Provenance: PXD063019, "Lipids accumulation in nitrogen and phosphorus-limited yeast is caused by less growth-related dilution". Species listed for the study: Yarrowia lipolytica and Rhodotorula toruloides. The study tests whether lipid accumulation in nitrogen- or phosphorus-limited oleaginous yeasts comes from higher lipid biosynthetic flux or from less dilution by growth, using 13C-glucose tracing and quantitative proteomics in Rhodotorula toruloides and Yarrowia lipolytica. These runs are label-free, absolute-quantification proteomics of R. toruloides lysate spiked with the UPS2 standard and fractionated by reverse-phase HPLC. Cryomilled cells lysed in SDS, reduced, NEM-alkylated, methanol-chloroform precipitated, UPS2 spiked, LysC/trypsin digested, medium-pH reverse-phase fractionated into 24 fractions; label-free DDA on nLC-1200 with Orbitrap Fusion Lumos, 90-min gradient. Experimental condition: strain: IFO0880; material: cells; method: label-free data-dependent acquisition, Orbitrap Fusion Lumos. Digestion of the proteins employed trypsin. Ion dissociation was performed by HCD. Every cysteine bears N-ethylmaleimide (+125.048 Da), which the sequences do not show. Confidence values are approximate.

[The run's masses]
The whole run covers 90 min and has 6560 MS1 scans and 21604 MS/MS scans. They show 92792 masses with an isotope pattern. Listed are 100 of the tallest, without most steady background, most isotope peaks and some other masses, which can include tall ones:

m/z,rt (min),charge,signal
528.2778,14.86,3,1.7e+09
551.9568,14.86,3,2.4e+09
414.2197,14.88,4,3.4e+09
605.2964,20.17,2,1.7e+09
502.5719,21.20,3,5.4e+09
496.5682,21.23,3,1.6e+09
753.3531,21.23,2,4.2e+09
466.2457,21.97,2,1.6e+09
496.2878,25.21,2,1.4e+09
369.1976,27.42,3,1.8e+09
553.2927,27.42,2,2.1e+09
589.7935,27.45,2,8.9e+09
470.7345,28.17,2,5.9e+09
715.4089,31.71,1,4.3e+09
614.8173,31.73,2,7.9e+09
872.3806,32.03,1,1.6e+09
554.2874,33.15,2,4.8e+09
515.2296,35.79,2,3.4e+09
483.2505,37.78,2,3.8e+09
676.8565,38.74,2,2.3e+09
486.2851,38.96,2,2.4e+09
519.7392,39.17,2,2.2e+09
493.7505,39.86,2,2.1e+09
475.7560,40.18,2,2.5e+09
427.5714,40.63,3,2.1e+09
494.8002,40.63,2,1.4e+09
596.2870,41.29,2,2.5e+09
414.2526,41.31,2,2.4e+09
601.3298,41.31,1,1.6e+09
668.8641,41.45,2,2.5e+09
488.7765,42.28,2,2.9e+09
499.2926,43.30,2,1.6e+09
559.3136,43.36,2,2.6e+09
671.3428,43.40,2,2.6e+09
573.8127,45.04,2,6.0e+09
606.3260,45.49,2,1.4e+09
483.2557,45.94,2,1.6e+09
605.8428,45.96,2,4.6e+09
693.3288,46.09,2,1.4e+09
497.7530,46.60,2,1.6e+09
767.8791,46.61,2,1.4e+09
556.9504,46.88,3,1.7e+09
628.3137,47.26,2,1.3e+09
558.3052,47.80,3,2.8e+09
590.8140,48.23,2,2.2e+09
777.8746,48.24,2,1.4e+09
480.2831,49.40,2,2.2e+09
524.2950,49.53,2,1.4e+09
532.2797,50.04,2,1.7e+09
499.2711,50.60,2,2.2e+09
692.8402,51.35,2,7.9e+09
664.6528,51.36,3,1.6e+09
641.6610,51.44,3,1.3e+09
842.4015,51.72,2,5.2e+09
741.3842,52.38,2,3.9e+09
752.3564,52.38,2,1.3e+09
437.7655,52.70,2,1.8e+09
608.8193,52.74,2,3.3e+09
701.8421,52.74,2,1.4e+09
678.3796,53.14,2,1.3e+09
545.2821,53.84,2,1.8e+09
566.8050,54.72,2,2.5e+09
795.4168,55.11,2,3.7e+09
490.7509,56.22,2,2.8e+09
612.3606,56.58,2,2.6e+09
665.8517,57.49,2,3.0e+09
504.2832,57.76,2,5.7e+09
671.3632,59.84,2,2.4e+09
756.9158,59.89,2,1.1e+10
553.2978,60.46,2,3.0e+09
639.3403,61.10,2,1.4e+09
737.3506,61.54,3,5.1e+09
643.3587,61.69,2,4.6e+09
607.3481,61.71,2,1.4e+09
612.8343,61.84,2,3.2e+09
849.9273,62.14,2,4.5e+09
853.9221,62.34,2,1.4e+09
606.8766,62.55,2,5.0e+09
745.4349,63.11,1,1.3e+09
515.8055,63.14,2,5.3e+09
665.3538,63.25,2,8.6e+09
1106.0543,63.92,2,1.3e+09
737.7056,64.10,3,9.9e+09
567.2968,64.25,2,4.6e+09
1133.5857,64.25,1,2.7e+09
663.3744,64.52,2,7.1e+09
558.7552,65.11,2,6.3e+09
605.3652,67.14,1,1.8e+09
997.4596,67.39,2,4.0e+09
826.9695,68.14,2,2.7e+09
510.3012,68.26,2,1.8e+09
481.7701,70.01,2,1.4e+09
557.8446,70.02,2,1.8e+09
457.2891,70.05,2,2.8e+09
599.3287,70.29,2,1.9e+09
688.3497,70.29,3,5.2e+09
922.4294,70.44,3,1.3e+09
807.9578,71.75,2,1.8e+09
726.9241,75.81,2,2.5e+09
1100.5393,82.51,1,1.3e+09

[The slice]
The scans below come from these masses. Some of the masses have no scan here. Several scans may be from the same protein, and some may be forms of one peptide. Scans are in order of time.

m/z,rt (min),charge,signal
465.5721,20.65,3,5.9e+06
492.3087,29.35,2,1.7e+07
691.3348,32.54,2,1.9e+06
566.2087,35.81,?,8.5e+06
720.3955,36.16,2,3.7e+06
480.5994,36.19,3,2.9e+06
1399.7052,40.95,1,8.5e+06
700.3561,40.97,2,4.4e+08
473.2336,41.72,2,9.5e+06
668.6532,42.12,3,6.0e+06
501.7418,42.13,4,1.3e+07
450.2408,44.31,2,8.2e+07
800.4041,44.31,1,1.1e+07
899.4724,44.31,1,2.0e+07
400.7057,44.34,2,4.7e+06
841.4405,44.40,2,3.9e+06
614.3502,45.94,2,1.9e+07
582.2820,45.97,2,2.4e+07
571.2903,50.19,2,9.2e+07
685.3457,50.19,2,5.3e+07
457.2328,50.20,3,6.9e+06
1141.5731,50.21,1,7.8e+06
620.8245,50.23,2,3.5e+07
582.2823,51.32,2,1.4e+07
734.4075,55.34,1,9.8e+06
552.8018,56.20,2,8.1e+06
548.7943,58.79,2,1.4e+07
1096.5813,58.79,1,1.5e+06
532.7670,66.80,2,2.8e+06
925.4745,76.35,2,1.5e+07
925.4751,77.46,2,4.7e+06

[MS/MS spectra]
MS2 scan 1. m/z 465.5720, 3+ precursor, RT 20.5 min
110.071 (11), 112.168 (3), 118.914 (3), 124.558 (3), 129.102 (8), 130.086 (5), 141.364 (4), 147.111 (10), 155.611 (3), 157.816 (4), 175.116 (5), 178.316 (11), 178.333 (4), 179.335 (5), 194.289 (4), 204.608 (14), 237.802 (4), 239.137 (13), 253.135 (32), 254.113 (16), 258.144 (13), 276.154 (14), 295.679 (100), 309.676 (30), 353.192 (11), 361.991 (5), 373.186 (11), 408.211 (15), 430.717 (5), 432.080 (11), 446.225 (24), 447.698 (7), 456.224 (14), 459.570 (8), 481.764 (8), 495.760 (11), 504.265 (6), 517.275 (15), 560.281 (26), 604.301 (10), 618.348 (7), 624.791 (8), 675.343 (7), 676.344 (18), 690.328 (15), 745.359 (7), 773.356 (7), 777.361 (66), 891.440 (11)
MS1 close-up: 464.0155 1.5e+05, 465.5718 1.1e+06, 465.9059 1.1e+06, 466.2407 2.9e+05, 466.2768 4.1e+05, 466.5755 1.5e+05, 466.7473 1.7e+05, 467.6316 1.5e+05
Explained peaks: 147.11 [y1], 276.15 [y2], 504.27 [y4], 690.33 [y6], 777.36 [y7], 408.21 [b3], 204.61 [b3++], 253.14 [b4++], 618.35 [b5], 309.68 [b5++], 353.19 [b6++], 891.44 [b8], 446.23 [b8++], 495.76 [b9++], 560.28 [b10++], 129.10 [y1-H2O], 130.09 [y1-NH3], 258.14 [y2-H2O], 373.19 [b7-NH3++], 459.57 [precursor-H2O+++], 110.07 [Imm-H]
Putative peptide: HRNPLSGEVEEK, probability 0.99
Protein: Calnexin (FGENESH: predicted gene_1.472, A0A0K3CBU3)

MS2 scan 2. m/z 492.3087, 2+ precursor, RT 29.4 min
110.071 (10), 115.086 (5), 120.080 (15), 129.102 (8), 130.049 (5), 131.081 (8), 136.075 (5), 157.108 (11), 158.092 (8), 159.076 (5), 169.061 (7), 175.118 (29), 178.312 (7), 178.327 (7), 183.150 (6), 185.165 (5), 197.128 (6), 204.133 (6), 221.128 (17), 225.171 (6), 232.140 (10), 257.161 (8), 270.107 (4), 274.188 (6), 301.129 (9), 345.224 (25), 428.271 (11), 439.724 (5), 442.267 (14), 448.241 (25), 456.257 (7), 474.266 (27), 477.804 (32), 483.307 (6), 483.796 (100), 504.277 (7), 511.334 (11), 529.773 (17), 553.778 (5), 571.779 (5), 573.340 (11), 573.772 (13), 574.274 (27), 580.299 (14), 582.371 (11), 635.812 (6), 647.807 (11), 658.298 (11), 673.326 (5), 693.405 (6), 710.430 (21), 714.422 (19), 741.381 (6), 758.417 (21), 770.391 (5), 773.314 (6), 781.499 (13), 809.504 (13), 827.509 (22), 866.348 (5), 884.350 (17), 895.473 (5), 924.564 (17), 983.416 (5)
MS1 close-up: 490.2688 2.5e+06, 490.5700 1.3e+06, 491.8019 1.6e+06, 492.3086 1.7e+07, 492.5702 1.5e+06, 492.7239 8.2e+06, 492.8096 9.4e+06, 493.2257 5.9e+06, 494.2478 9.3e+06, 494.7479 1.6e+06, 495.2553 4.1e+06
Explained peaks: 175.12 [y1], 274.19 [y2], 714.42 [y7], 827.51 [y8], 511.33 [b5], 582.37 [b6], 710.43 [b7], 809.50 [b8], 157.11 [y1-H2O], 158.09 [y1-NH3], 257.16 [y2-NH3], 456.26 [y4-NH3], 693.41 [b7-NH3], 781.50 [a8], 483.31 [precursor-H2O++], 483.80 [precursor-NH3++]
Putative peptide: RIAGLAQVR, probability 0.90
Protein: RHTO0S01e17018g1_1 (RHTO0S_01e17018g, A0A061ALK2)

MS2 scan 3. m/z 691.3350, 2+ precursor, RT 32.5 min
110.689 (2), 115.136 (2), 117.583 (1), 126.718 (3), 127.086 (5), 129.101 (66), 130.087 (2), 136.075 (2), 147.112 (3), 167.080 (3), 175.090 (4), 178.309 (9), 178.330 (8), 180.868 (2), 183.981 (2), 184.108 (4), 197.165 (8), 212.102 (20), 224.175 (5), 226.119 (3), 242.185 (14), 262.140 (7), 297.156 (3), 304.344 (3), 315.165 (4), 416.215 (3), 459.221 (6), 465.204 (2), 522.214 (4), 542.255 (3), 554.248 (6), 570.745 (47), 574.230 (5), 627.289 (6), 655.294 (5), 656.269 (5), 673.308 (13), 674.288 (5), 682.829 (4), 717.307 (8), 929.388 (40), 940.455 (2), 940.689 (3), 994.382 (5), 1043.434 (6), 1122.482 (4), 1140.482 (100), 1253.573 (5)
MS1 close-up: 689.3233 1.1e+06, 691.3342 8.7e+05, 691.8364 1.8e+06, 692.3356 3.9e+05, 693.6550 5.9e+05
Explained peaks: 147.11 [y1], 262.14 [y2], 554.25 [y4], 717.31 [y5], 929.39 [y7], 465.20 [y7++], 1043.43 [y8], 522.21 [y8++], 1140.48 [y9], 570.75 [y9++], 1253.57 [y10], 627.29 [y10++], 242.19 [b2], 129.10 [y1-H2O], 130.09 [y1-NH3], 1122.48 [y9-H2O], 224.18 [b2-H2O], 682.83 [precursor-NH3++], 184.11 [int(PN-CO)], 212.10 [int(PN)], 136.08 [Imm-Y]
Putative peptide: KIPNPDYYEDK, probability 0.99
Protein: Calnexin (FGENESH: predicted gene_1.472, A0A0K3CBU3)

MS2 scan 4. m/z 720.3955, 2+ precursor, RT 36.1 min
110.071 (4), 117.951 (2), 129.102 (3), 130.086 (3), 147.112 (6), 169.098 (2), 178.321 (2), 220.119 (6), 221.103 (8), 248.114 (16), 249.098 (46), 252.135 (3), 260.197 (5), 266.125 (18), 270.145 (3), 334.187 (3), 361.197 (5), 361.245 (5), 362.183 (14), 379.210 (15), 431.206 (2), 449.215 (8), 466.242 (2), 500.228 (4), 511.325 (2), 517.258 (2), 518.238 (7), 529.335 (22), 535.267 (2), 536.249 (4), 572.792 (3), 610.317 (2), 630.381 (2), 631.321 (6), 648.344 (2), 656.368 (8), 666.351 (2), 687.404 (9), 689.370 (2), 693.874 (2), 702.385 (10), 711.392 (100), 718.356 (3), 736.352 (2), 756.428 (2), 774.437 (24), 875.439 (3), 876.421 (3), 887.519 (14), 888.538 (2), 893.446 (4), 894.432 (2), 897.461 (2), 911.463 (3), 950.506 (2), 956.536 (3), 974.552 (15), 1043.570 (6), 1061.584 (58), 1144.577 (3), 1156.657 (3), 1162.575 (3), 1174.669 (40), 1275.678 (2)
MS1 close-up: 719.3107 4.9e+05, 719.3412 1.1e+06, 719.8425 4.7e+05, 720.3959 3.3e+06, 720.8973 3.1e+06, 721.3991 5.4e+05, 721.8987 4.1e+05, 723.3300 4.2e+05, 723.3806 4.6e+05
Explained peaks: 147.11 [y1], 260.20 [y2], 361.25 [y3], 529.34 [y5], 630.38 [y6], 687.40 [y7], 774.44 [y8], 887.52 [y9], 974.55 [y10], 1061.58 [y11], 1174.67 [y12], 656.37 [y13++], 266.13 [b2], 379.21 [b3], 466.24 [b4], 911.46 [b9], 129.10 [y1-H2O], 130.09 [y1-NH3], 511.33 [y5-H2O], 756.43 [y8-H2O], 956.54 [y10-H2O], 1043.57 [y11-H2O], 1156.66 [y12-H2O], 248.11 [b2-H2O], 249.10 [b2-NH3], 361.20 [b3-H2O], 362.18 [b3-NH3], 449.22 [b4-NH3], 535.27 [b5-H2O], 536.25 [b5-NH3], 648.34 [b6-H2O], 893.45 [b9-H2O], 894.43 [b9-NH3], 1275.68 [b13-H2O], 711.39 [precursor-H2O++], 169.10 [int(PA)], 252.14 [int(TPA-H2O)], 270.15 [int(TPA)], 110.07 [Imm-H]
Putative peptide: QHISSLSGTPATLK, probability 0.99
Protein: Proteophosphoglycan ppg4 (AAT19DRAFT_12505, A0A2T0AGF6)

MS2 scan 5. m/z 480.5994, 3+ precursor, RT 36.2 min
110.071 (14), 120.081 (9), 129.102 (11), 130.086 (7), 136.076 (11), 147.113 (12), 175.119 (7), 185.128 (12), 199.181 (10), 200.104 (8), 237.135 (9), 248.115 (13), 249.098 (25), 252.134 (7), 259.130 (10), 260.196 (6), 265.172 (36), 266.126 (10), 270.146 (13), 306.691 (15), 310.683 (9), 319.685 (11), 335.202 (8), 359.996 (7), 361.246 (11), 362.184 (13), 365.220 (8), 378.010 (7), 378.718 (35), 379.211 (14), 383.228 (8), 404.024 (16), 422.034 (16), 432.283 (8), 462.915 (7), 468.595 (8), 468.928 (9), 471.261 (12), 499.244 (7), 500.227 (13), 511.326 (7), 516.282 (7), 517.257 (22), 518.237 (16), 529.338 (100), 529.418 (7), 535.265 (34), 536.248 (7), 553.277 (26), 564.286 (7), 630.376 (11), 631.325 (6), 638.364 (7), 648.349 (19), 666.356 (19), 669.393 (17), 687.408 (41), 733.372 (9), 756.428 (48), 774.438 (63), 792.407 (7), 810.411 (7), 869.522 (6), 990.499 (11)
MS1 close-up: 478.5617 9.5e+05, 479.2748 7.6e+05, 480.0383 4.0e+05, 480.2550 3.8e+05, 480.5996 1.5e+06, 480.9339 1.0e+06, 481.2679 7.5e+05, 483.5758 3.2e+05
Same neutral mass as scan 4, at another charge and at about the same time. Recurring here: scan 4's b3, y1, y2, y3, y5, y6, y7 and y8.
Explained peaks: 147.11 [y1], 260.20 [y2], 361.25 [y3], 432.28 [y4], 529.34 [y5], 265.17 [y5++], 630.38 [y6], 687.41 [y7], 774.44 [y8], 266.13 [b2], 379.21 [b3], 553.28 [b5], 666.36 [b6], 810.41 [b8], 129.10 [y1-H2O], 130.09 [y1-NH3], 511.33 [y5-H2O], 306.69 [y6-H2O++], 669.39 [y7-H2O], 335.20 [y7-H2O++], 756.43 [y8-H2O], 378.72 [y8-H2O++], 869.52 [y9-H2O], 248.12 [b2-H2O], 249.10 [b2-NH3], 362.18 [b3-NH3], 535.27 [b5-H2O], 536.25 [b5-NH3], 648.35 [b6-H2O], 792.41 [b8-H2O], 990.50 [b10-H2O], 638.36 [a6], 252.13 [int(TPA-H2O)], 270.15 [int(TPA)], 383.23 [int(PATL)], 110.07 [Imm-H]
Putative peptide: QHISSLSGTPATLK, probability 0.99
Protein: Proteophosphoglycan ppg4 (AAT19DRAFT_12505, A0A2T0AGF6)

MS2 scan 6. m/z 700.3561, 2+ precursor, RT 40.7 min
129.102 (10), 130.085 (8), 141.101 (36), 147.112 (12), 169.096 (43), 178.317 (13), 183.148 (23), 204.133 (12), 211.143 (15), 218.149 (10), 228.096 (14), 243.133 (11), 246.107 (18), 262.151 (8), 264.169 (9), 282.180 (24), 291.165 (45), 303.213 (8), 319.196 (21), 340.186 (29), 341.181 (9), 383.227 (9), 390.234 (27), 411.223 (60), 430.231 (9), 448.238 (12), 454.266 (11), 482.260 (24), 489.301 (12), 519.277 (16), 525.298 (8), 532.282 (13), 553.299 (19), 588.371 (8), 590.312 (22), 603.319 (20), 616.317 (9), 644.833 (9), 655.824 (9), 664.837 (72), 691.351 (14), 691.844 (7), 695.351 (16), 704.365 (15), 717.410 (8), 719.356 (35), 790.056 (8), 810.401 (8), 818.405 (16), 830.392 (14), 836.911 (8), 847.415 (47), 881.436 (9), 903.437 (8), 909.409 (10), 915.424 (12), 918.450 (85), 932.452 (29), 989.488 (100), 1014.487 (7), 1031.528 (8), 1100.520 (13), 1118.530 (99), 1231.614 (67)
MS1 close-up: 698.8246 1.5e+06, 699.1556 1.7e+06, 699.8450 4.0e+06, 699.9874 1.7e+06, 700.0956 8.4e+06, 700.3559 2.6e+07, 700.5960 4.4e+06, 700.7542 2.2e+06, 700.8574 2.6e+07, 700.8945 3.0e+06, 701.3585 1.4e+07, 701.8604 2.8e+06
Explained peaks: 147.11 [y1], 218.15 [y2], 319.20 [y3], 448.24 [y4], 519.28 [y5], 590.31 [y6], 719.36 [y7], 847.42 [y8], 918.45 [y9], 989.49 [y10], 1118.53 [y11], 1231.61 [y12], 664.84 [y13++], 169.10 [b2], 282.18 [b3], 411.22 [b4], 482.26 [b5], 553.30 [b6], 810.40 [b8], 881.44 [b9], 129.10 [y1-H2O], 130.09 [y1-NH3], 430.23 [y4-H2O], 830.39 [y8-NH3], 1100.52 [y11-H2O], 264.17 [b3-H2O], 141.10 [a2], 383.23 [a4], 454.27 [a5], 691.35 [precursor-H2O++], 691.84 [precursor-NH3++], 183.15 [int(PL-CO)], 211.14 [int(PL)], 243.13 [int(LE)], 340.19 [int(PLE)]
Putative peptide: APLEAAQEAAETAK, probability 0.99
Protein: Calnexin (FGENESH: predicted gene_1.472, A0A0K3CBU3)

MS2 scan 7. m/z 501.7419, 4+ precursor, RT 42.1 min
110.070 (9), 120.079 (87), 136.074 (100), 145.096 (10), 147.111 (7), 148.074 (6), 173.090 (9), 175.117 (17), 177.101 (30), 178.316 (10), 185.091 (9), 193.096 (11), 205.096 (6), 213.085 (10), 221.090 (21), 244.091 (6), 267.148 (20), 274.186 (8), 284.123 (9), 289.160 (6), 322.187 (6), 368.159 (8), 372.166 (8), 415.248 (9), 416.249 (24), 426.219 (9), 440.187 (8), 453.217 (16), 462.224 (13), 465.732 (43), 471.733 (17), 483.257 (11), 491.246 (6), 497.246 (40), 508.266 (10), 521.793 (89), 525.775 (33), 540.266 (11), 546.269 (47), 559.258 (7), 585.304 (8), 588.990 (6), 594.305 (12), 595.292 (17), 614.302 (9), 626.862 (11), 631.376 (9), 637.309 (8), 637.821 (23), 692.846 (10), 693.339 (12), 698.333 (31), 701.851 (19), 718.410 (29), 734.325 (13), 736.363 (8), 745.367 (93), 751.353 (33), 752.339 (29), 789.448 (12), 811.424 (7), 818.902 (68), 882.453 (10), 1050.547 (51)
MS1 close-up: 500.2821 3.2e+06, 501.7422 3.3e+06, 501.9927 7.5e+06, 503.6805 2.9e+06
Explained peaks: 175.12 [y1], 289.16 [y2], 426.22 [y3], 698.33 [y6], 811.42 [y7], 882.45 [y8], 1050.55 [y10], 525.78 [y10++], 594.31 [y11++], 637.82 [y12++], 701.85 [y13++], 745.37 [y14++], 497.25 [y14+++], 818.90 [y15++], 546.27 [y15+++], 595.29 [y16+++], 614.30 [y17+++], 221.09 [b2], 368.16 [b3], 585.30 [y11-H2O++], 692.85 [y13-H2O++], 693.34 [y13-NH3++], 736.36 [y14-H2O++], 193.10 [a2], 177.10 [int(GF-CO)], 205.10 [int(GF)], 440.19 [int(SQSH)], 110.07 [Imm-H], 120.08 [Imm-F], 136.07 [Imm-Y]
Putative peptide: YGFFSQSHPAALGSQHNR, probability 0.99
Protein: BY PROTMAP: gi|472586745|gb|EMS24264.1| GTPase activating protein [Rhodosporidium toruloides NP11] gi|647398159|emb|CDR41786.1| RHTO0S06e06304g1_1 [Rhodosporidium toruloides] (FGENESH: predicted gene_3.433, A0A0K3CFZ6)

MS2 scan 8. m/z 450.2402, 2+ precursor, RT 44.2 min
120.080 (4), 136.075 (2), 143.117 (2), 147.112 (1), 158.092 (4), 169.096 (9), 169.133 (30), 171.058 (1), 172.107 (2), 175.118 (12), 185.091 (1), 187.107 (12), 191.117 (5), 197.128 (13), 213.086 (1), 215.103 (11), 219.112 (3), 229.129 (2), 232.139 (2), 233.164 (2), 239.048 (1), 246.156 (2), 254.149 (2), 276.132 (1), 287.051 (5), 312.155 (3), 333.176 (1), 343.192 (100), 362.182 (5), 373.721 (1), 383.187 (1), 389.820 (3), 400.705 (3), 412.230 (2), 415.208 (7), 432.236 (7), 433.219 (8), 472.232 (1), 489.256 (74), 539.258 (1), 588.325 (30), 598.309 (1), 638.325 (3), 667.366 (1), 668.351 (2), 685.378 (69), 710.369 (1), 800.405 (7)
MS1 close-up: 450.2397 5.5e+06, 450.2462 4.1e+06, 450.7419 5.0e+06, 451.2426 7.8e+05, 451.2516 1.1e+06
Explained peaks: 175.12 [y1], 246.16 [y2], 432.24 [y3], 489.26 [y4], 588.33 [y5], 685.38 [y6], 343.19 [y6++], 800.41 [y7], 400.71 [y7++], 215.10 [b2], 312.16 [b3], 158.09 [y1-NH3], 229.13 [y2-NH3], 415.21 [y3-NH3], 472.23 [y4-NH3], 668.35 [y6-NH3], 187.11 [a2], 169.13 [int(PV-CO)], 185.09 [int(DP-CO)], 197.13 [int(PV)], 213.09 [int(DP)], 254.15 [int(PVG)]
Putative peptide: VDPVGWAR, probability 0.99
Protein: Calnexin (FGENESH: predicted gene_1.472, A0A0K3CBU3)

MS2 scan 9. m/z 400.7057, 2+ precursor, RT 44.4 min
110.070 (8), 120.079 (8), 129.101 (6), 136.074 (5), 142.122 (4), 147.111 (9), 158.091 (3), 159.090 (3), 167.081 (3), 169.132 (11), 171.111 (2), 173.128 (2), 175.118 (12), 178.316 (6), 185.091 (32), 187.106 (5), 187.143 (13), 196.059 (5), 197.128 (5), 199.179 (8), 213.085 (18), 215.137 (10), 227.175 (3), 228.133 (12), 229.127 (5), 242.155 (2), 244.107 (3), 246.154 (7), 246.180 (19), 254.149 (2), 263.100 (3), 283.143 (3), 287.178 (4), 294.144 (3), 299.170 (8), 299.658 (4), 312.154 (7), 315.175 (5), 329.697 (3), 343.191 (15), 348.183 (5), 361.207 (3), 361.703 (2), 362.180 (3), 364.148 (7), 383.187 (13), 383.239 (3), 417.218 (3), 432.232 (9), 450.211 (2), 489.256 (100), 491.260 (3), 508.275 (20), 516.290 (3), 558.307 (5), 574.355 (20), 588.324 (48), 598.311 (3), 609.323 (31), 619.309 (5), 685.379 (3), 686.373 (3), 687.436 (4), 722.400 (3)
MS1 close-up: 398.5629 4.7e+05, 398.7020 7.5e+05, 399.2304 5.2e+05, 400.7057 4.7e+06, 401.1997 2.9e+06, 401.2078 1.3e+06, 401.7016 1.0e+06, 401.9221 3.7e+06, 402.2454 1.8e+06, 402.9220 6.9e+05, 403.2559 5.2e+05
Against scan 8, the neutral mass is about 99.07 Da lighter. The two peak together, so the shorter may have broken off the longer in the ion source. Recurring here: scan 8's y1, y2, y3, y4, y5, y6 and y6++. Moved by the same mass: that scan's b3 to 213.09 (b2 here).
Explained peaks: 175.12 [y1], 246.15 [y2], 432.23 [y3], 489.26 [y4], 588.32 [y5], 685.38 [y6], 343.19 [y6++], 213.09 [b2], 312.15 [b3], 158.09 [y1-NH3], 229.13 [y2-NH3], 294.14 [b3-H2O], 185.09 [a2], 169.13 [int(PV-CO)], 197.13 [int(PV)], 244.11 [int(GW)], 254.15 [int(PVG)], 159.09 [Imm-W]
Putative peptide: DPVGWAR, probability 0.99
Protein: Calnexin (FGENESH: predicted gene_1.472, A0A0K3CBU3)

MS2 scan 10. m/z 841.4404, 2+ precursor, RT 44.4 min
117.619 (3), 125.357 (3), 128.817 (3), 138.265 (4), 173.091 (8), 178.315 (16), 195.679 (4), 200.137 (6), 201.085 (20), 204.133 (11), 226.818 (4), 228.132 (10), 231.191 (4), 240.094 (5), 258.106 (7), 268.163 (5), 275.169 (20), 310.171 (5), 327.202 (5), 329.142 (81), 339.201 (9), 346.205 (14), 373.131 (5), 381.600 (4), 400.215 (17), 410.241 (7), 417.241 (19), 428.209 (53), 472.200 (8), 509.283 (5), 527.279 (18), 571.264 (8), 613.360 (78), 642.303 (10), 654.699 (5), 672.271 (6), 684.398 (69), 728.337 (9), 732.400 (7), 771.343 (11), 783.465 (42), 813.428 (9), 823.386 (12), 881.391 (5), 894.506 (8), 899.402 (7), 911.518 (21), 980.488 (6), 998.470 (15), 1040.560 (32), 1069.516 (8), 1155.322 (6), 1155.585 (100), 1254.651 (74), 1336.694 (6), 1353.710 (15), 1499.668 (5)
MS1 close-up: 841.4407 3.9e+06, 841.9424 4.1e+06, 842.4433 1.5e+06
Explained peaks: 204.13 [y2], 275.17 [y3], 346.21 [y4], 417.24 [y5], 613.36 [y7], 684.40 [y8], 783.47 [y9], 911.52 [y10], 1040.56 [y11], 1155.59 [y12], 1254.65 [y13], 201.09 [b2], 329.14 [b3], 428.21 [b4], 527.28 [b5], 642.30 [b6], 771.34 [b7], 899.40 [b8], 998.47 [b9], 400.22 [y5-NH3], 1336.69 [y14-NH3], 881.39 [b8-H2O], 173.09 [a2], 200.14 [int(QV-CO)], 228.13 [int(QV)], 258.11 [int(Q[Deamidated]Q)], 268.16 [int(VAP)], 327.20 [int(QVV)], 339.20 [int(APVA)], 373.13 [int(DEQ)], 472.20 [int(VDEQ)]
Putative peptide: AQ[Deamidated]QVVDEQVAPVAAAGK, probability 0.98
Protein: Calnexin (FGENESH: predicted gene_1.472, A0A0K3CBU3)

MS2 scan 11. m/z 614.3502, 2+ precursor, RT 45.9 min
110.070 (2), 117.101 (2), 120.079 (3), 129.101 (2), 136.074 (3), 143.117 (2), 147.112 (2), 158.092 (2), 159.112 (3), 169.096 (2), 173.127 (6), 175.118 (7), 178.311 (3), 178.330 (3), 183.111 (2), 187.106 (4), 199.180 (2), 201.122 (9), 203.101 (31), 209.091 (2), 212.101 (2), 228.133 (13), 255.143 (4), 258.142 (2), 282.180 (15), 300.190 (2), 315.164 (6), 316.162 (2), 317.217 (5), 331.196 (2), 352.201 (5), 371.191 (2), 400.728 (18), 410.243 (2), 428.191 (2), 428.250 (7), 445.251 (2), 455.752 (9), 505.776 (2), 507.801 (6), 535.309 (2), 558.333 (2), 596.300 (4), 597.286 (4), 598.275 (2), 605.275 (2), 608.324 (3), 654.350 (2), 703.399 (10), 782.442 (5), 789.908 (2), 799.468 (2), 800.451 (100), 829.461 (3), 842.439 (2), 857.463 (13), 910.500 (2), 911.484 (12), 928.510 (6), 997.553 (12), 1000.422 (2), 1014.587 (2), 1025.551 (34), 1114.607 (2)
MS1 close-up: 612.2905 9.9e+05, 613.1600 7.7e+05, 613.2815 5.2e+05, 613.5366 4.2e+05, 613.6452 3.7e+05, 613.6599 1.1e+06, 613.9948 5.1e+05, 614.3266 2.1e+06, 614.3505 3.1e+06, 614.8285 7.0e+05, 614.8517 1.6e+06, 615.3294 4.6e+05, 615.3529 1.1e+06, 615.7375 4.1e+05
Explained peaks: 147.11 [y1], 535.31 [y5], 703.40 [y7], 352.20 [y7++], 800.45 [y8], 400.73 [y8++], 928.51 [y9], 1114.61 [y11], 201.12 [b2], 300.19 [b3], 428.25 [b4], 129.10 [y1-H2O], 782.44 [y8-H2O], 910.50 [y9-H2O], 911.48 [y9-NH3], 455.75 [y9-H2O++], 505.78 [y10-NH3++], 183.11 [b2-H2O], 282.18 [b3-H2O], 410.24 [b4-H2O], 173.13 [a2], 159.11 [int(SV-CO)], 169.10 [int(PA)], 187.11 [int(SV)], 228.13 [int(VQ)], 315.16 [int(SVQ)]
Putative peptide: LSVQPPASTSLK, probability 0.98
Protein: BY PROTMAP: gi|472586745|gb|EMS24264.1| GTPase activating protein [Rhodosporidium toruloides NP11] gi|647398159|emb|CDR41786.1| RHTO0S06e06304g1_1 [Rhodosporidium toruloides] (FGENESH: predicted gene_3.433, A0A0K3CFZ6)

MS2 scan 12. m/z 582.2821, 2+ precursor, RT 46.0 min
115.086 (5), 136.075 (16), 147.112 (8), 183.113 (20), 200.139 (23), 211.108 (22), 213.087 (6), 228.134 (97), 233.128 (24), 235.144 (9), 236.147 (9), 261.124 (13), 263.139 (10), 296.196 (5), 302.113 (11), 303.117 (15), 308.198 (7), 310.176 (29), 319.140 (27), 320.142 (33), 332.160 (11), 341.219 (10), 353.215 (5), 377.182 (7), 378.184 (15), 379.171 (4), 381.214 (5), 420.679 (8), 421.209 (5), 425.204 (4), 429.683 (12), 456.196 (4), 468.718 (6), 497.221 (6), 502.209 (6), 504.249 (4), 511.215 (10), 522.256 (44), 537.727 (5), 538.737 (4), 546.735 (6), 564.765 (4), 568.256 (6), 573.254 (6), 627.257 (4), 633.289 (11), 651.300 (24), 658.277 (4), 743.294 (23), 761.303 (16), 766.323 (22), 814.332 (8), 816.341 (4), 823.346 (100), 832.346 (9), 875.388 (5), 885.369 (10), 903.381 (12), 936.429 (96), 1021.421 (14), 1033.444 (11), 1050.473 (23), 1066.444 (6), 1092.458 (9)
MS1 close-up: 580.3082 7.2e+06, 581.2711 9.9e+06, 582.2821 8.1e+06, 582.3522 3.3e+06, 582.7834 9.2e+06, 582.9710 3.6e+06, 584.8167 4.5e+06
Explained peaks: 147.11 [y1], 310.18 [y2], 425.20 [y3], 522.26 [y4], 651.30 [y5], 766.32 [y6], 823.35 [y7], 936.43 [y8], 468.72 [y8++], 1050.47 [y9], 228.13 [b2], 341.22 [b3], 504.25 [y4-H2O], 633.29 [y5-H2O], 1033.44 [y9-NH3], 211.11 [b2-NH3], 381.21 [b4-NH3], 200.14 [a2], 213.09 [int(PD)], 136.08 [Imm-Y]
Putative peptide: LNLGDEPDYK, probability 0.99
Protein: Calnexin (FGENESH: predicted gene_1.472, A0A0K3CBU3)

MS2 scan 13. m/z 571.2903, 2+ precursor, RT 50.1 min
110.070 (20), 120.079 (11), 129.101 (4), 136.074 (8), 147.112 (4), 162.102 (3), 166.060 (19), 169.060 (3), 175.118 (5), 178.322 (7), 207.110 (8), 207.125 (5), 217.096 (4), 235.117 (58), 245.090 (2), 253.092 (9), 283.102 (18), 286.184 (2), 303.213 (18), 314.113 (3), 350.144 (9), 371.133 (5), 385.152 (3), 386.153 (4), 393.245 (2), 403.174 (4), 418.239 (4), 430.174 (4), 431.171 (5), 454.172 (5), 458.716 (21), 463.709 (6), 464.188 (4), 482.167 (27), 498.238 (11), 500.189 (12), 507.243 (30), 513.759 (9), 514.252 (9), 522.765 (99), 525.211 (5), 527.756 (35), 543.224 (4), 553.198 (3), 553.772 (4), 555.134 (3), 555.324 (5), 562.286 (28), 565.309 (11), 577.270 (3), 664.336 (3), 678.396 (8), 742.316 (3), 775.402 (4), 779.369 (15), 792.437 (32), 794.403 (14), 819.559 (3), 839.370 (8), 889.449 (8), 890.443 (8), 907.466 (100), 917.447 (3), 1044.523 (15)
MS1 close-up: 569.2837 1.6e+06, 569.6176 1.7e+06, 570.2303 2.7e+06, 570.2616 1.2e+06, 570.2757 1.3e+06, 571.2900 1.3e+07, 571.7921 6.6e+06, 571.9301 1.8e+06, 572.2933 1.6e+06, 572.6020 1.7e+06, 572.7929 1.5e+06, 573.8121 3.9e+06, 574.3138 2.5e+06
Explained peaks: 147.11 [y1], 303.21 [y2], 418.24 [y3], 565.31 [y4], 678.40 [y5], 792.44 [y6], 907.47 [y7], 1044.52 [y8], 522.77 [y8++], 235.12 [b2], 350.14 [b3], 464.19 [b4], 577.27 [b5], 839.37 [b7], 498.24 [b8++], 129.10 [y1-H2O], 286.18 [y2-NH3], 775.40 [y6-NH3], 889.45 [y7-H2O], 890.44 [y7-NH3], 513.76 [y8-H2O++], 514.25 [y8-NH3++], 207.13 [a2], 562.29 [precursor-H2O++], 253.09 [int(HD)], 110.07 [Imm-H], 120.08 [Imm-F]
Putative peptide: PHDNLFDRK, probability 0.99
Protein: BY PROTMAP: gi|472586386|gb|EMS23914.1| protein of chaperonin Cpn60 family [Rhodosporidium toruloides NP11] gi|647397526|emb|CDR40603.1| RHTO0S05e05380g1_1 [Rhodosporidium toruloides] (FGENESH: predicted gene_12.79, A0A0K3CM67)

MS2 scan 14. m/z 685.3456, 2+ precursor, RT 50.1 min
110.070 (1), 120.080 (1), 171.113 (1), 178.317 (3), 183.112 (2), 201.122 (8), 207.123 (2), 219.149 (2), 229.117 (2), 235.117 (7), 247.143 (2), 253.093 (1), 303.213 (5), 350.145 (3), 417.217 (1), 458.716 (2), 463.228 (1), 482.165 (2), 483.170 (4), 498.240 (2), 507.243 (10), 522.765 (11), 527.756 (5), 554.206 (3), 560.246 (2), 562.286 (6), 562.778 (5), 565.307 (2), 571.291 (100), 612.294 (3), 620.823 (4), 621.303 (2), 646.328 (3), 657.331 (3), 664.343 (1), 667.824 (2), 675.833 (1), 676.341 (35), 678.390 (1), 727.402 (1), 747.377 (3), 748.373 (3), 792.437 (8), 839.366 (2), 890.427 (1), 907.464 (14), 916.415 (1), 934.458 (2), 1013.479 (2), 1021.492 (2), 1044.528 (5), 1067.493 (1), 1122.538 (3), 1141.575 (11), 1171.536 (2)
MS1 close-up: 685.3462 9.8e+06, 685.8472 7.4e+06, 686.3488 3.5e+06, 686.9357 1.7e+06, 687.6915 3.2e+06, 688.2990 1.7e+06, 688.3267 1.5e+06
Compared with scan 13, the neutral mass is about 228.11 Da heavier. The two peak together, so the shorter may have broken off the longer in the ion source. Shared peaks include that scan's y2, y4, y5, y6, y7, y8 and y8++. Moved by the same mass, divided by the ion's charge: that scan's b2 to 463.23 (b4 here), b7 to 1067.49 (b9 here), b8++ to 612.29 (b10++ here).
Explained peaks: 303.21 [y2], 565.31 [y4], 678.39 [y5], 792.44 [y6], 907.46 [y7], 1044.53 [y8], 522.77 [y8++], 1141.58 [y9], 571.29 [y9++], 620.82 [y10++], 229.12 [b2], 463.23 [b4], 1067.49 [b9], 612.29 [b10++], 890.43 [y7-NH3], 562.29 [y9-H2O++], 562.78 [y9-NH3++], 560.25 [b5-H2O], 934.46 [b8-H2O], 201.12 [a2], 676.34 [precursor-H2O++], 207.12 [int(PH-CO)], 235.12 [int(PH)], 253.09 [int(HD)], 350.15 [int(PHD)], 110.07 [Imm-H], 120.08 [Imm-F]
Putative peptide: EVPHDNLFDRK, probability 0.99
Protein: BY PROTMAP: gi|472586386|gb|EMS23914.1| protein of chaperonin Cpn60 family [Rhodosporidium toruloides NP11] gi|647397526|emb|CDR40603.1| RHTO0S05e05380g1_1 [Rhodosporidium toruloides] (FGENESH: predicted gene_12.79, A0A0K3CM67)

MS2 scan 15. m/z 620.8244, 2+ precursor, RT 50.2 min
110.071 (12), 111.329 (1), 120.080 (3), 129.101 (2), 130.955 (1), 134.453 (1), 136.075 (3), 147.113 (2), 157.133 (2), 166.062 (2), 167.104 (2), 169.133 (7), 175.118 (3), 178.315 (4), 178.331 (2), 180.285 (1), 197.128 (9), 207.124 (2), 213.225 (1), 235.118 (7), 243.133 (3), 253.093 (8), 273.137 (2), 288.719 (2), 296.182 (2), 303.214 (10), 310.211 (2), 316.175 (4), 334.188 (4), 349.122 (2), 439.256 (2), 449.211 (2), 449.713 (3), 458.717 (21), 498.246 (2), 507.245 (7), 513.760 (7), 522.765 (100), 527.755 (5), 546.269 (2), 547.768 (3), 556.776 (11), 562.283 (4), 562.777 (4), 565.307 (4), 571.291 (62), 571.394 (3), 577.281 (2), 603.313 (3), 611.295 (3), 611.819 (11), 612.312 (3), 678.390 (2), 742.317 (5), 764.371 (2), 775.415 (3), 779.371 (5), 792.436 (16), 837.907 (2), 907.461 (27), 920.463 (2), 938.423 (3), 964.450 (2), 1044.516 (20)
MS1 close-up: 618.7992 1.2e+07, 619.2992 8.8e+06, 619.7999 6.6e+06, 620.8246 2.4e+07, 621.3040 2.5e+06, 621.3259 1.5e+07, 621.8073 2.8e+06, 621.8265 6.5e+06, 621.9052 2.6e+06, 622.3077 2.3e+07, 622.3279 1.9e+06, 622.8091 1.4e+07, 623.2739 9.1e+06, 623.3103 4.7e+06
Against scan 13, this peptide measures about 99.07 Da heavier. Shared peaks include that scan's y1, y2, y4, y5, y6, y7, y8 and y8++. Moved by the same mass, divided by the ion's charge: scan 13's b2 to 334.19 (b3 here), b3 to 449.21 (b4 here), b7 to 938.42 (b8 here), b8++ to 547.77 (b9++ here).
Explained peaks: 147.11 [y1], 303.21 [y2], 565.31 [y4], 678.39 [y5], 792.44 [y6], 907.46 [y7], 1044.52 [y8], 522.77 [y8++], 571.29 [y9++], 197.13 [b2], 334.19 [b3], 449.21 [b4], 938.42 [b8], 547.77 [b9++], 129.10 [y1-H2O], 775.42 [y6-NH3], 513.76 [y8-H2O++], 562.28 [y9-H2O++], 562.78 [y9-NH3++], 316.18 [b3-H2O], 169.13 [a2], 611.82 [precursor-H2O++], 612.31 [precursor-NH3++], 207.12 [int(PH-CO)], 235.12 [int(PH)], 253.09 [int(HD)], 110.07 [Imm-H], 120.08 [Imm-F]
Putative peptide: VPHDNLFDRK, probability 0.99
Protein: BY PROTMAP: gi|472586386|gb|EMS23914.1| protein of chaperonin Cpn60 family [Rhodosporidium toruloides NP11] gi|647397526|emb|CDR40603.1| RHTO0S05e05380g1_1 [Rhodosporidium toruloides] (FGENESH: predicted gene_12.79, A0A0K3CM67)

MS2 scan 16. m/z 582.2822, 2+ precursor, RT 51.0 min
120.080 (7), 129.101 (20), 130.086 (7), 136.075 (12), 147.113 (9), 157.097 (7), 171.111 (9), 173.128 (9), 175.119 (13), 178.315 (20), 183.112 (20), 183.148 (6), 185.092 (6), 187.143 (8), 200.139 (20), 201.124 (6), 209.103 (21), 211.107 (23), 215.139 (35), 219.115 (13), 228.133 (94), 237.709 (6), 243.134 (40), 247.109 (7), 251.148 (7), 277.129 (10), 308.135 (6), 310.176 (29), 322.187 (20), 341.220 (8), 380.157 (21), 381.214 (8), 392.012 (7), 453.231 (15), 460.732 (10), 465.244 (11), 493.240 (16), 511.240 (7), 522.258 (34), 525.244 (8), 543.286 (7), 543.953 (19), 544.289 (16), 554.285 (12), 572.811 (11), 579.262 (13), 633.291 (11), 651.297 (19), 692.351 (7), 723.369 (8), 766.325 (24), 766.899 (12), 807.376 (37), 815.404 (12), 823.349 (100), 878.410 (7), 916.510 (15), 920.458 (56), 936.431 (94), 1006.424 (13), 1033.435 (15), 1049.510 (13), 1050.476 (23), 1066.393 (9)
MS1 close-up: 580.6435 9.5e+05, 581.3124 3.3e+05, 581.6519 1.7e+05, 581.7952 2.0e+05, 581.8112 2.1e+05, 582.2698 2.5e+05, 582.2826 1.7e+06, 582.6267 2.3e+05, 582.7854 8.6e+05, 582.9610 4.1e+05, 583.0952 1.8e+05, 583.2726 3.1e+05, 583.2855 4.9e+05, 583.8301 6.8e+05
The same precursor as scan 12, but 5 min later. Shared peaks include that scan's y1, y2, y4, y5, y6, y7, y8 and y9.
Explained peaks: 147.11 [y1], 310.18 [y2], 522.26 [y4], 651.30 [y5], 766.33 [y6], 823.35 [y7], 936.43 [y8], 1050.48 [y9], 228.13 [b2], 341.22 [b3], 129.10 [y1-H2O], 130.09 [y1-NH3], 633.29 [y5-H2O], 1033.44 [y9-NH3], 211.11 [b2-NH3], 381.21 [b4-NH3], 200.14 [a2], 171.11 [int(LG)], 136.08 [Imm-Y]
Putative peptide: LNLGDEPDYK, probability 0.99
Protein: Calnexin (FGENESH: predicted gene_1.472, A0A0K3CBU3)

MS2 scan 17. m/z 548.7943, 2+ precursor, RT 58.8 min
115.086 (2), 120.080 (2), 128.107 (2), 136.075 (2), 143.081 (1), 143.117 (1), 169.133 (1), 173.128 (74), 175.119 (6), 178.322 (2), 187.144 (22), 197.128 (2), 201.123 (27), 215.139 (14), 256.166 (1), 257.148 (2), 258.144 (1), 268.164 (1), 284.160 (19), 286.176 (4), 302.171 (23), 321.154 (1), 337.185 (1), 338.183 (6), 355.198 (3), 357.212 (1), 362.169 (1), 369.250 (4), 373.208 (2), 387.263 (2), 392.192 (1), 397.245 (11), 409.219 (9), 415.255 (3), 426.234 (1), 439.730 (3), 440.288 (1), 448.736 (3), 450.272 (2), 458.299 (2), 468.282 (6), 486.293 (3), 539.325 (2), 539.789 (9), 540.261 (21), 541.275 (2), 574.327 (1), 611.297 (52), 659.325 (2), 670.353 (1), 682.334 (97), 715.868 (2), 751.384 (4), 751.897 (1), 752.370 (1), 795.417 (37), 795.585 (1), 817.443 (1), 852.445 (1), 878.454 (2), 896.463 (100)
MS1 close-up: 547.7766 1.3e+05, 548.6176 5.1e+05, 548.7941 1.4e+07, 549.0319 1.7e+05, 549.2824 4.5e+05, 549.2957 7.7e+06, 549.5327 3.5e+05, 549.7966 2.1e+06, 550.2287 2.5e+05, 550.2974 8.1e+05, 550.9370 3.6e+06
Explained peaks: 175.12 [y1], 338.18 [y2], 409.22 [y3], 540.26 [y4], 611.30 [y5], 682.33 [y6], 795.42 [y7], 896.46 [y8], 448.74 [y8++], 201.12 [b2], 302.17 [b3], 415.26 [b4], 486.29 [b5], 321.15 [y2-NH3], 392.19 [y3-NH3], 878.45 [y8-H2O], 439.73 [y8-H2O++], 284.16 [b3-H2O], 397.25 [b4-H2O], 468.28 [b5-H2O], 670.35 [b7-H2O], 173.13 [a2], 387.26 [a4], 458.30 [a5], 539.79 [precursor-H2O++], 115.09 [int(AA-CO)], 143.08 [int(AA)], 187.14 [int(IT-CO)], 197.13 [int(IT-H2O)], 215.14 [int(IT)], 256.17 [int(LAA)], 268.16 [int(TLA-H2O)], 286.18 [int(TLA)], 357.21 [int(TLAA)], 136.08 [Imm-Y]
Putative peptide: SITLAAMAYR, probability 0.99
Protein: Citrate synthase (FGENESH: predicted gene_1.159, A0A0K3C642)

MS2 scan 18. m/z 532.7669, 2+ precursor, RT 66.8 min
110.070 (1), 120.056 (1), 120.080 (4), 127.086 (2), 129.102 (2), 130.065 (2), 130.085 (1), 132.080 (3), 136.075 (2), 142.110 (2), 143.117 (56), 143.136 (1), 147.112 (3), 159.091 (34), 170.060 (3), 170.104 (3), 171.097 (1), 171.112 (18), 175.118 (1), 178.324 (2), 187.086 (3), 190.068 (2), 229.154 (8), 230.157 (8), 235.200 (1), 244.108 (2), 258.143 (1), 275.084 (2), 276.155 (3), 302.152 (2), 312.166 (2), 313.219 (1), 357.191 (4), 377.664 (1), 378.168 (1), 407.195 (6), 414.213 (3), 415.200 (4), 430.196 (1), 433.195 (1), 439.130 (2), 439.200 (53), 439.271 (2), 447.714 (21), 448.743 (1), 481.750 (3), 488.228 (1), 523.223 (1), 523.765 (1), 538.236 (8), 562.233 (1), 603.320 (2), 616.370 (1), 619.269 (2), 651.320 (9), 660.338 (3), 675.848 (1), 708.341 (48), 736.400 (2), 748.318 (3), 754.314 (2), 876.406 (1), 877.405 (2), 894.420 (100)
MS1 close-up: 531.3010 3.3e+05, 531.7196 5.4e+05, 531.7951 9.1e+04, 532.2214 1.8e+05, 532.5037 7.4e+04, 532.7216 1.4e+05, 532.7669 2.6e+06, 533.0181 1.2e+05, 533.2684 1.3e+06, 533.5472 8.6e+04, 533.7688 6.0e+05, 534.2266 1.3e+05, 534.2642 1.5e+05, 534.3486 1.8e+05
Explained peaks: 147.11 [y1], 276.16 [y2], 407.20 [y3], 538.24 [y4], 651.32 [y5], 708.34 [y6], 894.42 [y7], 447.71 [y7++], 171.11 [b2], 357.19 [b3], 414.21 [b4], 129.10 [y1-H2O], 130.09 [y1-NH3], 258.14 [y2-H2O], 876.41 [y7-H2O], 439.20 [y7-NH3++], 143.12 [a2], 523.77 [precursor-H2O++], 244.11 [int(WG)], 302.15 [int(GLM)], 433.20 [int(GLMM)], 159.09 [Imm-W]
Putative peptide: AVWGLMMEK, probability 0.99
Protein: BY PROTMAP: gi|472586745|gb|EMS24264.1| GTPase activating protein [Rhodosporidium toruloides NP11] gi|647398159|emb|CDR41786.1| RHTO0S06e06304g1_1 [Rhodosporidium toruloides] (FGENESH: predicted gene_3.433, A0A0K3CFZ6)

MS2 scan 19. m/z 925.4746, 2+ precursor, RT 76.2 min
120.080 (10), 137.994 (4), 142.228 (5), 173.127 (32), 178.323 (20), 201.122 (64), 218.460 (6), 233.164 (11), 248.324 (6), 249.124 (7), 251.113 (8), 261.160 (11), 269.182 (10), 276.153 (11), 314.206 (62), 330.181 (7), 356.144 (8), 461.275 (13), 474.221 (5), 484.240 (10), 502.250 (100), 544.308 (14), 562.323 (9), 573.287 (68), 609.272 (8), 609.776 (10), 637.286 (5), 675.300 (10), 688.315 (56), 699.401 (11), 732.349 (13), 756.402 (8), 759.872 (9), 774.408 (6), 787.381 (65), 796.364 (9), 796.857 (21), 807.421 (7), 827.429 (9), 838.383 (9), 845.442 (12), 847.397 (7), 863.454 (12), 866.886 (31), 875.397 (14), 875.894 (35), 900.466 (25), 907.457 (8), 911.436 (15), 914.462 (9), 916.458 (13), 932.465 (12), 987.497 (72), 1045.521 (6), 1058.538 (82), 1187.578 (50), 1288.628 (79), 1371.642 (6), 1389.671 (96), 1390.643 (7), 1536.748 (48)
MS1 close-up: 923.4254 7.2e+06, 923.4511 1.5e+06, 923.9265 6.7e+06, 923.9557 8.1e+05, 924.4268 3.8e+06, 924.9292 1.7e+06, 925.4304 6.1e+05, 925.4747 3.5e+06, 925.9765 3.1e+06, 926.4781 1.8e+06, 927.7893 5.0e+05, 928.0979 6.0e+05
Explained peaks: 276.15 [y2], 502.25 [y4], 573.29 [y5], 688.32 [y6], 787.38 [y7], 900.47 [y8], 987.50 [y9], 1058.54 [y10], 1187.58 [y11], 1288.63 [y12], 1389.67 [y13], 1536.75 [y14], 201.12 [b2], 314.21 [b3], 461.28 [b4], 562.32 [b5], 863.45 [b8], 484.24 [y4-H2O], 759.87 [y14-H2O++], 544.31 [b5-H2O], 774.41 [b7-H2O], 845.44 [b8-H2O], 932.47 [b9-H2O], 173.13 [a2], 233.16 [int(LF-CO)], 249.12 [int(FT)], 261.16 [int(LF)], 356.14 [int(PEE)], 120.08 [Imm-F]
Putative peptide: SLLFTTEASIVDAPEEK, probability 0.99
Protein: BY PROTMAP: gi|472586386|gb|EMS23914.1| protein of chaperonin Cpn60 family [Rhodosporidium toruloides NP11] gi|647397526|emb|CDR40603.1| RHTO0S05e05380g1_1 [Rhodosporidium toruloides] (FGENESH: predicted gene_12.79, A0A0K3CM67)

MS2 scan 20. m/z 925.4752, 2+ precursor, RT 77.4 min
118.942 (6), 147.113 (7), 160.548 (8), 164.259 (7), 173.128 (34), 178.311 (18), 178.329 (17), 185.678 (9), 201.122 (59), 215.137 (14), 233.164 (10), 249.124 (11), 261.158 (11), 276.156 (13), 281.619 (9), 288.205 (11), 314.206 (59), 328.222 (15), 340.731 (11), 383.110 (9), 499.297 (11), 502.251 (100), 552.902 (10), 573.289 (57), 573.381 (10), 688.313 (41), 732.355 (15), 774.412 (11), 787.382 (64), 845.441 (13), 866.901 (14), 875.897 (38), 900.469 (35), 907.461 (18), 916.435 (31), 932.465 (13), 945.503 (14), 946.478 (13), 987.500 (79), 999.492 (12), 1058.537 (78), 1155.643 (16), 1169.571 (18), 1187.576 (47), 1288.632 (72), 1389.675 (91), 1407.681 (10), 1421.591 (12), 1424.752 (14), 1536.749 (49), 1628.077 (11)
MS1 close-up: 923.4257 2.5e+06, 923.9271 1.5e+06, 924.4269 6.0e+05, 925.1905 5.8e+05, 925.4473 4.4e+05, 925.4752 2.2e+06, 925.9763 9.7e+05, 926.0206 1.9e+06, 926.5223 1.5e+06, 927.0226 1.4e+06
Same precursor as scan 19. Shared peaks include scan 19's y7, y8, y9, y10, y11, y12, y13 and y14.
Explained peaks: 147.11 [y1], 276.16 [y2], 502.25 [y4], 573.29 [y5], 688.31 [y6], 787.38 [y7], 900.47 [y8], 987.50 [y9], 1058.54 [y10], 1187.58 [y11], 1288.63 [y12], 1389.68 [y13], 1536.75 [y14], 201.12 [b2], 314.21 [b3], 1169.57 [y11-H2O], 774.41 [b7-H2O], 845.44 [b8-H2O], 932.47 [b9-H2O], 173.13 [a2], 233.16 [int(LF-CO)], 249.12 [int(FT)], 261.16 [int(LF)]
Putative peptide: SLLFTTEASIVDAPEEK, probability 0.99
Protein: BY PROTMAP: gi|472586386|gb|EMS23914.1| protein of chaperonin Cpn60 family [Rhodosporidium toruloides NP11] gi|647397526|emb|CDR40603.1| RHTO0S05e05380g1_1 [Rhodosporidium toruloides] (FGENESH: predicted gene_12.79, A0A0K3CM67)

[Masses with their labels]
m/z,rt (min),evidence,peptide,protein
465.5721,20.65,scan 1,HRNPLSGEVEEK,Calnexin (A0A0K3CBU3)
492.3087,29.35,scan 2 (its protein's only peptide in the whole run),RIAGLAQVR,RHTO0S01e17018g1_1 (A0A061ALK2) (rests on one peptide)
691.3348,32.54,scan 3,KIPNPDYYEDK,Calnexin (A0A0K3CBU3)
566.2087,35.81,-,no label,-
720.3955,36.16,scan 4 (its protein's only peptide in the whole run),QHISSLSGTPATLK,Proteophosphoglycan ppg4 (A0A2T0AGF6) (rests on one peptide)
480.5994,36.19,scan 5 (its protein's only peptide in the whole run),QHISSLSGTPATLK,Proteophosphoglycan ppg4 (A0A2T0AGF6) (rests on one peptide)
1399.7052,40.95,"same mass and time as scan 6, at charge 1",APLEAAQEAAETAK,Calnexin (A0A0K3CBU3)
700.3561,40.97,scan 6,APLEAAQEAAETAK,Calnexin (A0A0K3CBU3)
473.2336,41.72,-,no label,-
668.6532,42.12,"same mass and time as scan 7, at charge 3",YGFFSQSHPAALGSQHNR,BY PROTMAP: gi|472586745|gb|EMS24264.1| GTPase activating protein [Rhodosporidium toruloides NP11] gi|647398159|emb|CDR41786.1| RHTO0S06e06304g1_1 [Rhodosporidium toruloides] (A0A0K3CFZ6)
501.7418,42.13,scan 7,YGFFSQSHPAALGSQHNR,BY PROTMAP: gi|472586745|gb|EMS24264.1| GTPase activating protein [Rhodosporidium toruloides NP11] gi|647398159|emb|CDR41786.1| RHTO0S06e06304g1_1 [Rhodosporidium toruloides] (A0A0K3CFZ6)
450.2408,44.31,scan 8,VDPVGWAR,Calnexin (A0A0K3CBU3)
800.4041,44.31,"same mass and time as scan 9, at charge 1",DPVGWAR,Calnexin (A0A0K3CBU3)
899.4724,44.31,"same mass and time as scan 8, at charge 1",VDPVGWAR,Calnexin (A0A0K3CBU3)
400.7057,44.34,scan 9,DPVGWAR,Calnexin (A0A0K3CBU3)
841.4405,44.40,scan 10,AQ[Deamidated]QVVDEQVAPVAAAGK,Calnexin (A0A0K3CBU3)
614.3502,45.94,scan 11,LSVQPPASTSLK,BY PROTMAP: gi|472586745|gb|EMS24264.1| GTPase activating protein [Rhodosporidium toruloides NP11] gi|647398159|emb|CDR41786.1| RHTO0S06e06304g1_1 [Rhodosporidium toruloides] (A0A0K3CFZ6)
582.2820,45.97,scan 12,LNLGDEPDYK,Calnexin (A0A0K3CBU3)
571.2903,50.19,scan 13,PHDNLFDRK,BY PROTMAP: gi|472586386|gb|EMS23914.1| protein of chaperonin Cpn60 family [Rhodosporidium toruloides NP11] gi|647397526|emb|CDR40603.1| RHTO0S05e05380g1_1 [Rhodosporidium toruloides] (A0A0K3CM67)
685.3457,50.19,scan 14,EVPHDNLFDRK,BY PROTMAP: gi|472586386|gb|EMS23914.1| protein of chaperonin Cpn60 family [Rhodosporidium toruloides NP11] gi|647397526|emb|CDR40603.1| RHTO0S05e05380g1_1 [Rhodosporidium toruloides] (A0A0K3CM67)
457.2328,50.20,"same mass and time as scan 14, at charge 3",EVPHDNLFDRK,BY PROTMAP: gi|472586386|gb|EMS23914.1| protein of chaperonin Cpn60 family [Rhodosporidium toruloides NP11] gi|647397526|emb|CDR40603.1| RHTO0S05e05380g1_1 [Rhodosporidium toruloides] (A0A0K3CM67)
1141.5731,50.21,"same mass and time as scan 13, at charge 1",PHDNLFDRK,BY PROTMAP: gi|472586386|gb|EMS23914.1| protein of chaperonin Cpn60 family [Rhodosporidium toruloides NP11] gi|647397526|emb|CDR40603.1| RHTO0S05e05380g1_1 [Rhodosporidium toruloides] (A0A0K3CM67)
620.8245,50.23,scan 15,VPHDNLFDRK,BY PROTMAP: gi|472586386|gb|EMS23914.1| protein of chaperonin Cpn60 family [Rhodosporidium toruloides NP11] gi|647397526|emb|CDR40603.1| RHTO0S05e05380g1_1 [Rhodosporidium toruloides] (A0A0K3CM67)
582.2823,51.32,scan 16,LNLGDEPDYK,Calnexin (A0A0K3CBU3)
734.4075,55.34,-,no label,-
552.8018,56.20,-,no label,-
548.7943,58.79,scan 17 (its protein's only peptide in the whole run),SITLAAMAYR,Citrate synthase (A0A0K3C642) (rests on one peptide)
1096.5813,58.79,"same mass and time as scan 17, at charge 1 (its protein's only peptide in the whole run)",SITLAAMAYR,Citrate synthase (A0A0K3C642) (rests on one peptide)
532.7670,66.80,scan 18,AVWGLMMEK,BY PROTMAP: gi|472586745|gb|EMS24264.1| GTPase activating protein [Rhodosporidium toruloides NP11] gi|647398159|emb|CDR41786.1| RHTO0S06e06304g1_1 [Rhodosporidium toruloides] (A0A0K3CFZ6)
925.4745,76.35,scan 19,SLLFTTEASIVDAPEEK,BY PROTMAP: gi|472586386|gb|EMS23914.1| protein of chaperonin Cpn60 family [Rhodosporidium toruloides NP11] gi|647397526|emb|CDR40603.1| RHTO0S05e05380g1_1 [Rhodosporidium toruloides] (A0A0K3CM67)
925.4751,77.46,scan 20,SLLFTTEASIVDAPEEK,BY PROTMAP: gi|472586386|gb|EMS23914.1| protein of chaperonin Cpn60 family [Rhodosporidium toruloides NP11] gi|647397526|emb|CDR40603.1| RHTO0S05e05380g1_1 [Rhodosporidium toruloides] (A0A0K3CM67)

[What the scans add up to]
- Scans 1, 3, 6, 8, 9, 10, 12 and 16: 7 peptides of Calnexin (FGENESH: predicted gene_1.472, A0A0K3CBU3). These scans cover residues 171-182, 362-372, 420-433, 445-462 and 536-552 of its 582 residues.
- Scans 7, 11 and 18: 3 peptides of BY PROTMAP: gi|472586745|gb|EMS24264.1| GTPase activating protein [Rhodosporidium toruloides NP11] gi|647398159|emb|CDR41786.1| RHTO0S06e06304g1_1 [Rhodosporidium toruloides] (FGENESH: predicted gene_3.433, A0A0K3CFZ6). These scans cover residues 28-39, 315-332 and 463-471 of its 738 residues.
- Scans 13, 14, 15, 19 and 20: 4 peptides of BY PROTMAP: gi|472586386|gb|EMS23914.1| protein of chaperonin Cpn60 family [Rhodosporidium toruloides NP11] gi|647397526|emb|CDR40603.1| RHTO0S05e05380g1_1 [Rhodosporidium toruloides] (FGENESH: predicted gene_12.79, A0A0K3CM67). These scans cover residues 452-462 and 540-556 of its 575 residues.